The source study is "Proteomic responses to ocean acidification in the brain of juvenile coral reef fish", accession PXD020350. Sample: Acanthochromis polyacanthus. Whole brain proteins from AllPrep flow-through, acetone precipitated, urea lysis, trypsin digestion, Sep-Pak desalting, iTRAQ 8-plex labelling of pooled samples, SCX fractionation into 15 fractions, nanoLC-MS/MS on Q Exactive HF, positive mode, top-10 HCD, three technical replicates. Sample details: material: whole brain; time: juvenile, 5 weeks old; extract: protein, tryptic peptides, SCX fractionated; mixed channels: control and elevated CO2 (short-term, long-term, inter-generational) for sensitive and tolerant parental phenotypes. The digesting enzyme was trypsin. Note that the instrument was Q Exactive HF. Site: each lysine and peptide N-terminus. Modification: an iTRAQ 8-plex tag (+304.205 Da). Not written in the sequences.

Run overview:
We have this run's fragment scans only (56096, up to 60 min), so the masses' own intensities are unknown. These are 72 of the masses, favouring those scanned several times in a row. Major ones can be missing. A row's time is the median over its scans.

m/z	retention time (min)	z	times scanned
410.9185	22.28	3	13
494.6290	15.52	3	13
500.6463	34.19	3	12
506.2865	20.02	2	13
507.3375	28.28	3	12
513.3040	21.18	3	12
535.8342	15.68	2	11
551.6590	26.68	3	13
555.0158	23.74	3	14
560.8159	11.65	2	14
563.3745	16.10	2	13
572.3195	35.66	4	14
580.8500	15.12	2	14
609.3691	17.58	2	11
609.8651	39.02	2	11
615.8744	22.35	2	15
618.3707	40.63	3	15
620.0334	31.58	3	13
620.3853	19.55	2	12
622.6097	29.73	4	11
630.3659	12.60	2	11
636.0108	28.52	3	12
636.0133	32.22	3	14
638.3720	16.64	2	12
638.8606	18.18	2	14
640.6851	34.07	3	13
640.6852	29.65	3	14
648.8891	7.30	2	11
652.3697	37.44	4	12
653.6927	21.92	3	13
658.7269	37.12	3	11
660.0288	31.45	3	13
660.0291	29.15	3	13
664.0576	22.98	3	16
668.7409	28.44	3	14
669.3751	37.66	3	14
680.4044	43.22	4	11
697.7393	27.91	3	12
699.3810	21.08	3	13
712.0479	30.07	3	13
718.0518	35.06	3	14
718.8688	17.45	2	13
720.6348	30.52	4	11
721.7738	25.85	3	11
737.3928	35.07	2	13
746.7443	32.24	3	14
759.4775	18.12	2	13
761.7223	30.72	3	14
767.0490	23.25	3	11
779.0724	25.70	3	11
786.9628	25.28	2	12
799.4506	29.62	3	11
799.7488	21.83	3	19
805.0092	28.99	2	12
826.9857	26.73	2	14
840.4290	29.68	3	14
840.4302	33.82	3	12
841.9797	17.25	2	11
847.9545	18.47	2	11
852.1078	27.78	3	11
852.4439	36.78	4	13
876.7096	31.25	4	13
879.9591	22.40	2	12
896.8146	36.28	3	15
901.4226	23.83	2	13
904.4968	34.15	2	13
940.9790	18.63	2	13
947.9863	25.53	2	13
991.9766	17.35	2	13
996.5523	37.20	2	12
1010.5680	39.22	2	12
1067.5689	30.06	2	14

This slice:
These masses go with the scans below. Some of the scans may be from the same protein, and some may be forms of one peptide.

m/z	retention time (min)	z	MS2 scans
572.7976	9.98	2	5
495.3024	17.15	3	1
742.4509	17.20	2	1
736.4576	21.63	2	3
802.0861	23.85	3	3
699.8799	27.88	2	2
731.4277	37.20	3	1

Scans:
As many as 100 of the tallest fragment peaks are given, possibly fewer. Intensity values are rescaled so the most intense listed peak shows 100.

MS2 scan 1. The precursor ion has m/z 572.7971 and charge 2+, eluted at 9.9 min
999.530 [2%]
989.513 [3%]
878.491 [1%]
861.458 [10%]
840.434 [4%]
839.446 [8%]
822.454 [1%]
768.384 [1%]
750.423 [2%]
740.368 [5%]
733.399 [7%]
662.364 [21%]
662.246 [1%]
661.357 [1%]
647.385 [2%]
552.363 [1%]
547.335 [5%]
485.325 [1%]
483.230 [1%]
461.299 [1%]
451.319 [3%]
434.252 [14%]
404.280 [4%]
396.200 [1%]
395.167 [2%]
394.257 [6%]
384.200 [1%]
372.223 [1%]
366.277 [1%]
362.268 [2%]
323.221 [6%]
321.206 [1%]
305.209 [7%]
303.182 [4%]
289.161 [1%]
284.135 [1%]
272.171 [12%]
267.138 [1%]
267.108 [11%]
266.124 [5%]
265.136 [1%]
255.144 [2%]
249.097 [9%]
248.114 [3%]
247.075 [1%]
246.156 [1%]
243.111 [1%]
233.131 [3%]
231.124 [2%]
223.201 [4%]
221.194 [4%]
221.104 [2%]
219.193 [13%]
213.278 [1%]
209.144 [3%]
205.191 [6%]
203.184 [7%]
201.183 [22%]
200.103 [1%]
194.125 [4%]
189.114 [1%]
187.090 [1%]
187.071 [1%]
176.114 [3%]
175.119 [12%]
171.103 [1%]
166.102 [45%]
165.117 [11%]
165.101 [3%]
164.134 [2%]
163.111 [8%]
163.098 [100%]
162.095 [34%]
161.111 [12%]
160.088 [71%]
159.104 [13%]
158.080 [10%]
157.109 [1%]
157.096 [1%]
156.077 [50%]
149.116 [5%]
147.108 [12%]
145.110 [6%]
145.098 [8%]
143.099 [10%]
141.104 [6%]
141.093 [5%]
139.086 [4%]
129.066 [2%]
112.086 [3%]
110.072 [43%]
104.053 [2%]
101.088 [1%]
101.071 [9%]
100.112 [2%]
First choice: ELDAQQH
Posterior probability: 0.99
What each peak is:
- 101.07: imm Q
- 110.07: imm H
- 156.08: y1
- 266.12: y2-H2O
- 267.11: y2-NH3
- 284.14: y2
- 305.21: tag ion
- 395.17: y3-NH3
- 434.25: b1
- 483.23: y4
- 547.34: b2
- 662.36: b3
- 733.40: b4
- 861.46: b5
- 989.51: b6

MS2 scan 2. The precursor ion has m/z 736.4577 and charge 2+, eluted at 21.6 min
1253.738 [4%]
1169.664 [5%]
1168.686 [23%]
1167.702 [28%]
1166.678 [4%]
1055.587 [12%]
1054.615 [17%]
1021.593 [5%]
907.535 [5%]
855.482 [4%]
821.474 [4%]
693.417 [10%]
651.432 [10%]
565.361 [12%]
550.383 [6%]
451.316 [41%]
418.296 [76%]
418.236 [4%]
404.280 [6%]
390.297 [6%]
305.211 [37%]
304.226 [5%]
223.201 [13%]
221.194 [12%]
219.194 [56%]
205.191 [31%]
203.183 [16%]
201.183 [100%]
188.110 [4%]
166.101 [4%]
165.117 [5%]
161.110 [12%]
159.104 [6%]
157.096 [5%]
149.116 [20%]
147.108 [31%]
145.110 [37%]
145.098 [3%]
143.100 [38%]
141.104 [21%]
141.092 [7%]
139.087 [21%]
First choice: IFQQTVK
Posterior probability: 0.99
What each peak is:
- 305.21: tag ion
- 390.30: a1
- 418.30: b1
- 451.32: y1
- 550.38: y2
- 565.36: b2
- 651.43: y3
- 693.42: b3
- 821.47: b4
- 907.54: y5
- 1021.59: b6
- 1054.62: y6

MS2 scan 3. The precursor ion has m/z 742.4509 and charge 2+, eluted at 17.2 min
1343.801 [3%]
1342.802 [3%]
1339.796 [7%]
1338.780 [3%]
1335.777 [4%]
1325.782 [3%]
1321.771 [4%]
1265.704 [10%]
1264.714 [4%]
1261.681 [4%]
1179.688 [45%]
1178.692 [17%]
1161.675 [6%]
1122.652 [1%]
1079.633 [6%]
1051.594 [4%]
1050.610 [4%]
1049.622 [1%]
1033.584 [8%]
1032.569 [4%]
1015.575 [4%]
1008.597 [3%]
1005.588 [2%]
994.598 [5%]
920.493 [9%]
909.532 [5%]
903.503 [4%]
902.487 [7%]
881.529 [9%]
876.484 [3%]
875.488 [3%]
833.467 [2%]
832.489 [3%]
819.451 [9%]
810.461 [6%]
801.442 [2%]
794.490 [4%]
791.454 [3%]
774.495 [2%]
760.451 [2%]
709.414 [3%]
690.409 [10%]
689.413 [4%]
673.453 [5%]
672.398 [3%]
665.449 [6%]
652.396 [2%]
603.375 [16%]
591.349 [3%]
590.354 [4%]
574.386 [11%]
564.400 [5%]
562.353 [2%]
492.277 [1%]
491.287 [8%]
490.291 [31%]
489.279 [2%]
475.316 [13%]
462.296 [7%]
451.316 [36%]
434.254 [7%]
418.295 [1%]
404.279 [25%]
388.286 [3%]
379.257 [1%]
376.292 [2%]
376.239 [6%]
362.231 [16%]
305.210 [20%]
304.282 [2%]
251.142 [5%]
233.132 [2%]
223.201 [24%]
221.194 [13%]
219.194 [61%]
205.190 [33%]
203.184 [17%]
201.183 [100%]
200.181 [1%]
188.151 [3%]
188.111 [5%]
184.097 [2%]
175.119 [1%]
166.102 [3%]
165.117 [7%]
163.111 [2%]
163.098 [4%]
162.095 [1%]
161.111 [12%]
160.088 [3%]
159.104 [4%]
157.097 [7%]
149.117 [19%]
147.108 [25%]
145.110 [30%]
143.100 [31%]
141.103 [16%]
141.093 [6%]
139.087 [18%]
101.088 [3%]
First choice: GQISETLK
Posterior probability: 0.99
What each peak is:
- 305.21: tag ion
- 362.23: b1
- 451.32: y1
- 462.30: a2
- 490.29: b2
- 564.40: y2
- 603.38: b3
- 665.45: y3
- 672.40: b4-H2O
- 690.41: b4
- 791.45: a5
- 794.49: y4
- 801.44: b5-H2O
- 819.45: b5
- 881.53: y5
- 902.49: b6-H2O
- 920.49: b6
- 994.60: y6
- 1005.59: a7
- 1015.58: b7-H2O
- 1033.58: b7
- 1122.65: y7
Apparently also in the isolation window: VAVVTGSNK, charge 2, m/z 741.96; its peaks: b2 475.32, b3 574.39, b4 673.45, y4 709.41, b5 774.50, y5 810.46, y6 909.53, y7 1008.60, y8 1079.63

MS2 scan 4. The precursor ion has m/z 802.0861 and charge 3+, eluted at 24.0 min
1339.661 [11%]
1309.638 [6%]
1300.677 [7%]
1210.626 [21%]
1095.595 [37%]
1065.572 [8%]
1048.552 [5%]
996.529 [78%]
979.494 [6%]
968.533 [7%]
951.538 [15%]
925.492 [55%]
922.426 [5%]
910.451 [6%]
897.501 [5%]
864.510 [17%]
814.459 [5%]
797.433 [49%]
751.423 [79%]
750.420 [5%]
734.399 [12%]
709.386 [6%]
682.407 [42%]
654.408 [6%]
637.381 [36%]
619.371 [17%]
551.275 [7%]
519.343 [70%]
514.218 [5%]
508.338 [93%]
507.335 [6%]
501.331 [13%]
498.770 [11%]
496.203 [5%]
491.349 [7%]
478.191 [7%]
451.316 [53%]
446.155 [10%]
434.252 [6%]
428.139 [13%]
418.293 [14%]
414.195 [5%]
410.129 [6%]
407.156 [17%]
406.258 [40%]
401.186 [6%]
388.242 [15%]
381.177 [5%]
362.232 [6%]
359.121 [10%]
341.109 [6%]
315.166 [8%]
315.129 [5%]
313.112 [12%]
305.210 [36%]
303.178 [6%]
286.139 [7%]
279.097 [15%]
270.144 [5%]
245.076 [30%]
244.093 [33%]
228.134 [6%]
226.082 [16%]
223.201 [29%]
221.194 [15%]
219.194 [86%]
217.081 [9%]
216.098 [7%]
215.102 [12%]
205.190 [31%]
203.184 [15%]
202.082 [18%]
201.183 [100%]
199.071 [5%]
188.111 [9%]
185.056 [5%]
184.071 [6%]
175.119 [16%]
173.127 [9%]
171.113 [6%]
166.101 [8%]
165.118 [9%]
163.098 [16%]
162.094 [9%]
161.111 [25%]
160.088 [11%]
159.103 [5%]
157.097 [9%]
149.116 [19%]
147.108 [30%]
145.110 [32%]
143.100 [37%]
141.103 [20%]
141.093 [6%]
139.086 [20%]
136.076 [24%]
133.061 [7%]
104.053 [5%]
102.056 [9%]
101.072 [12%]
First choice: TIYDQAVDENSLNEGK
Posterior probability: 0.99
What each peak is:
- 101.07: imm Q
- 102.06: imm E
- 136.08: imm Y
- 171.11: internal AV
- 184.07: internal NS-H2O
- 202.08: internal NS
- 215.10: internal VD
- 216.10: internal DQ-CO
- 217.08: internal DE-CO
- 228.13: internal LN
- 244.09: internal DQ
- 245.08: internal DE
- 279.10: internal YD
- 286.14: internal AVD
- 305.21: tag ion
- 315.13: internal DQA
- 315.17: internal NSL
- 341.11: internal DEN-H2O
- 359.12: internal DEN
- 406.26: b1
- 407.16: internal YDQ
- 414.20: internal DQAV
- 451.32: y1
- 478.19: internal YDQA
- 491.35: a2
- 501.33: b2-H2O
- 508.34: y2
- 519.34: b2
- 619.37: y3-H2O
- 637.38: y3
- 654.41: a3
- 682.41: b3
- 734.40: y4-NH3
- 751.42: y4
- 797.43: b4
- 864.51: y5
- 897.50: a5
- 925.49: b5
- 951.54: y6
- 968.53: a6
- 979.49: b6-NH3
- 996.53: b6
- 1048.55: y7-NH3
- 1065.57: y7
- 1095.60: b7
- 1210.63: b8
- 1309.64: y9
- 1339.66: b9

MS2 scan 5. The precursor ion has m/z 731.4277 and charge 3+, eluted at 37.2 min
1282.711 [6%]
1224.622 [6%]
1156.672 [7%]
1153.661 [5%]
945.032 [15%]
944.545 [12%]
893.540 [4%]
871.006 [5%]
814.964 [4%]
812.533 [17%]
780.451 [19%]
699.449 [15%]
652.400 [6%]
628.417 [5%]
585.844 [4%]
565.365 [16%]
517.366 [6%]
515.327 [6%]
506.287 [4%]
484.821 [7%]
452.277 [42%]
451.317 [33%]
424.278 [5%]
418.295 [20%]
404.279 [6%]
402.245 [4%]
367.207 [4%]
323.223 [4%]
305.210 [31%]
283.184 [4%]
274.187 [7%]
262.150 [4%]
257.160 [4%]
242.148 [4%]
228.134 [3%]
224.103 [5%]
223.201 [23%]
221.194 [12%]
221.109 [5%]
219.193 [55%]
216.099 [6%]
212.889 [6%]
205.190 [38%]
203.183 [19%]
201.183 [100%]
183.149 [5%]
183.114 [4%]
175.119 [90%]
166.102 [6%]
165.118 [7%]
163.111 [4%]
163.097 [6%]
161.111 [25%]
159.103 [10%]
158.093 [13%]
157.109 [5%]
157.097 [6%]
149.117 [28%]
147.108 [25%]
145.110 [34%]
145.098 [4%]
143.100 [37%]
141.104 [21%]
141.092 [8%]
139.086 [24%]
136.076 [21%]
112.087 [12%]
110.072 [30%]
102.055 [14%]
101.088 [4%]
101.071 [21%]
First choice: FLSQIESDRLALLQVR
Posterior probability: 0.99
What each peak is:
- 101.07: imm Q
- 102.06: imm E
- 112.09: imm R-NH3
- 157.11: y1-H2O
- 158.09: y1-NH3
- 175.12: y1
- 257.16: y2-NH3
- 274.19: y2
- 305.21: tag ion
- 402.25: y3
- 424.28: a1
- 452.28: b1
- 484.82: y8^2
- 515.33: y4
- 565.37: b2
- 585.84: y10^2
- 628.42: y5
- 652.40: b3
- 699.45: y6
- 780.45: b4
- 812.53: y7
- 871.01: y15^2
- 893.54: b5
- 1153.66: y10-NH3
- 1224.62: b8
- 1282.71: y11-NH3

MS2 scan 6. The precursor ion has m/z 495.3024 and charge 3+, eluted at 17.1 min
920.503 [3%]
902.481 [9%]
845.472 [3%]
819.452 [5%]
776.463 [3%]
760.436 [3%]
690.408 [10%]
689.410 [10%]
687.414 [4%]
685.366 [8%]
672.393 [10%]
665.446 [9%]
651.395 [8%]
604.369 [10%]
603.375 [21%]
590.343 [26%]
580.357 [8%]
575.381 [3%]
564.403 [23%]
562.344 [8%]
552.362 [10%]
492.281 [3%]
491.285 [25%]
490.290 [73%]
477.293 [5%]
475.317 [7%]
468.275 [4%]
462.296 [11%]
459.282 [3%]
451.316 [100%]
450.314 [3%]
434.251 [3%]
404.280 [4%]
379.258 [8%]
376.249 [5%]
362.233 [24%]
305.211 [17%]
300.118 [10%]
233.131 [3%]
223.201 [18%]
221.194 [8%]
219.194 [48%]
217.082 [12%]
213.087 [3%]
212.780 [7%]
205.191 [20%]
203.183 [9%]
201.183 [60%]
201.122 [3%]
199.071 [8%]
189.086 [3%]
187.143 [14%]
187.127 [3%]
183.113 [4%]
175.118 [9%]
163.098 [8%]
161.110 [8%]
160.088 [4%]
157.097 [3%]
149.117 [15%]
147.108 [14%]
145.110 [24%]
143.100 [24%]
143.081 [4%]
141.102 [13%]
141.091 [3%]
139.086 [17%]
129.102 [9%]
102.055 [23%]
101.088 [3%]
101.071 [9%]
The same neutral mass as scan 3, in a different charge state and at about the same time. The peaks in common include that scan's b2, b3, b4, b5, b6, y1, y2 and y3.
First choice: GQISETLK
Posterior probability: 0.99
What each peak is:
- 101.07: imm Q
- 102.06: imm E
- 305.21: tag ion
- 362.23: b1
- 451.32: y1
- 462.30: a2
- 490.29: b2
- 564.40: y2
- 575.38: a3
- 603.38: b3
- 665.45: y3
- 672.39: b4-H2O
- 690.41: b4
- 819.45: b5
- 902.48: b6-H2O
- 920.50: b6

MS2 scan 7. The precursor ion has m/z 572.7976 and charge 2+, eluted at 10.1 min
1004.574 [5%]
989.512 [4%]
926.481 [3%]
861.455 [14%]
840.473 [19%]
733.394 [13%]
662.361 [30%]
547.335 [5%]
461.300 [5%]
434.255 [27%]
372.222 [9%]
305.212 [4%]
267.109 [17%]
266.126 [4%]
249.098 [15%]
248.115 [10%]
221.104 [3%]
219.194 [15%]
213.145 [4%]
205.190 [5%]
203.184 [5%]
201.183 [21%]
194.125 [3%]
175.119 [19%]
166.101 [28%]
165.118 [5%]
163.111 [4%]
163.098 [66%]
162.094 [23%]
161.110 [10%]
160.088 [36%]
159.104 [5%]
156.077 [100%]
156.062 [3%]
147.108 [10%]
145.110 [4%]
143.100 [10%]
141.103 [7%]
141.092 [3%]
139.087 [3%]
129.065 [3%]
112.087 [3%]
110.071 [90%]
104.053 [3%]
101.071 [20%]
Same precursor as scan 1 and at about the same time. Recurring here: that scan's b1, b2, b3, b4, b5, b6 and y1.
First choice: ELDAQQH
Posterior probability: 0.99
What each peak is:
- 101.07: imm Q
- 110.07: imm H
- 156.08: y1
- 267.11: y2-NH3
- 305.21: tag ion
- 434.26: b1
- 547.34: b2
- 662.36: b3
- 733.39: b4
- 861.46: b5
- 989.51: b6

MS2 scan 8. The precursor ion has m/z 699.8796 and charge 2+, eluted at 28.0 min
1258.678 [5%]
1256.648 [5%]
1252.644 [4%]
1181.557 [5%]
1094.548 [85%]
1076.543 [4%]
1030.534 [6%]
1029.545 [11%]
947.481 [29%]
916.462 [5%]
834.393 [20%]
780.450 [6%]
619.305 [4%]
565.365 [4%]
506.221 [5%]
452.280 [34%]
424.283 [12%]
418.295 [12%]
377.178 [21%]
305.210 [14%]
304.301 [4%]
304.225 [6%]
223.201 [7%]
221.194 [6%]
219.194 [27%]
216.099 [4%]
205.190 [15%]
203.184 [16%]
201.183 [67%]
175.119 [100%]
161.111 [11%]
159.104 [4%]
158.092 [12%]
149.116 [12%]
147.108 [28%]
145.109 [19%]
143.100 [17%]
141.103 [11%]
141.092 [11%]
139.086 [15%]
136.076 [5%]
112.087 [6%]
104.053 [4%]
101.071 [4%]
Relative to scan 5, the neutral mass is about 793.52 Da lighter. Recurring here: that scan's b1, b2, b4 and y1.
First choice: FLSQIESDR
Posterior probability: 0.99
What each peak is:
- 101.07: imm Q
- 112.09: imm R-NH3
- 158.09: y1-NH3
- 175.12: y1
- 305.21: tag ion
- 377.18: y3
- 424.28: a1
- 452.28: b1
- 506.22: y4
- 565.37: b2
- 619.31: y5
- 780.45: b4
- 834.39: y7
- 947.48: y8

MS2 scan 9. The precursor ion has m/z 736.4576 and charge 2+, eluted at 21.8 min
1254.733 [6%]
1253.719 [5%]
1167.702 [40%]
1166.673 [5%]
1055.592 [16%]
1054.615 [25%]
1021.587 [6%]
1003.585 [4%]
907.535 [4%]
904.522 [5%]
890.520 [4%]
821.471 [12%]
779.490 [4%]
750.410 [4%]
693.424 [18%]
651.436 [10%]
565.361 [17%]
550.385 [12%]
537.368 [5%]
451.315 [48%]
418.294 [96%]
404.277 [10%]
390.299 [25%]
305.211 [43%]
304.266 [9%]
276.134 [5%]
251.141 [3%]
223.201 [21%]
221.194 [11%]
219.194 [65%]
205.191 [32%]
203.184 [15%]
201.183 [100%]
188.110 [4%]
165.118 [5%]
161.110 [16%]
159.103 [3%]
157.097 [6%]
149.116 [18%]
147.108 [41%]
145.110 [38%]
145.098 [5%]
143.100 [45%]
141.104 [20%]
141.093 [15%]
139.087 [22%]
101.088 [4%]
The same precursor as scan 2 and at about the same time. Shared peaks include scan 2's b3, b4, b6, y1, y2, y3, y5 and y6.
First choice: IFQQTVK
Posterior probability: 0.99
What each peak is:
- 305.21: tag ion
- 390.30: a1
- 418.29: b1
- 451.32: y1
- 537.37: a2
- 550.39: y2
- 565.36: b2
- 651.44: y3
- 693.42: b3
- 779.49: y4
- 821.47: b4
- 890.52: y5-NH3
- 904.52: b5-H2O
- 907.54: y5
- 1003.59: b6-H2O
- 1021.59: b6
- 1054.62: y6

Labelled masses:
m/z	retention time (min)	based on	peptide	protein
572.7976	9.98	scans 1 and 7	ELDAQQH	hexokinase (A0A3Q1FQF1)
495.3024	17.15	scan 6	GQISETLK	hexokinase (A0A3Q1FQF1)
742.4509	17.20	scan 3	GQISETLK	hexokinase (A0A3Q1FQF1)
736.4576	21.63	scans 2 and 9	IFQQTVK	hexokinase (A0A3Q1FQF1)
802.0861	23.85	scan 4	TIYDQAVDENSLNEGK	hexokinase (A0A3Q1FQF1)
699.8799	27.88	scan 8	FLSQIESDR	hexokinase (A0A3Q1FQF1)
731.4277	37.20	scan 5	FLSQIESDRLALLQVR	hexokinase (A0A3Q1FQF1)

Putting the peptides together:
- Scans 1, 2, 3, 4, 5, 6, 7, 8 and 9: 6 peptides of hexokinase (A0A3Q1FQF1). These scans cover residues 723-738, 770-777, 786-801, 874-880 and 913-919 of its 919 residues.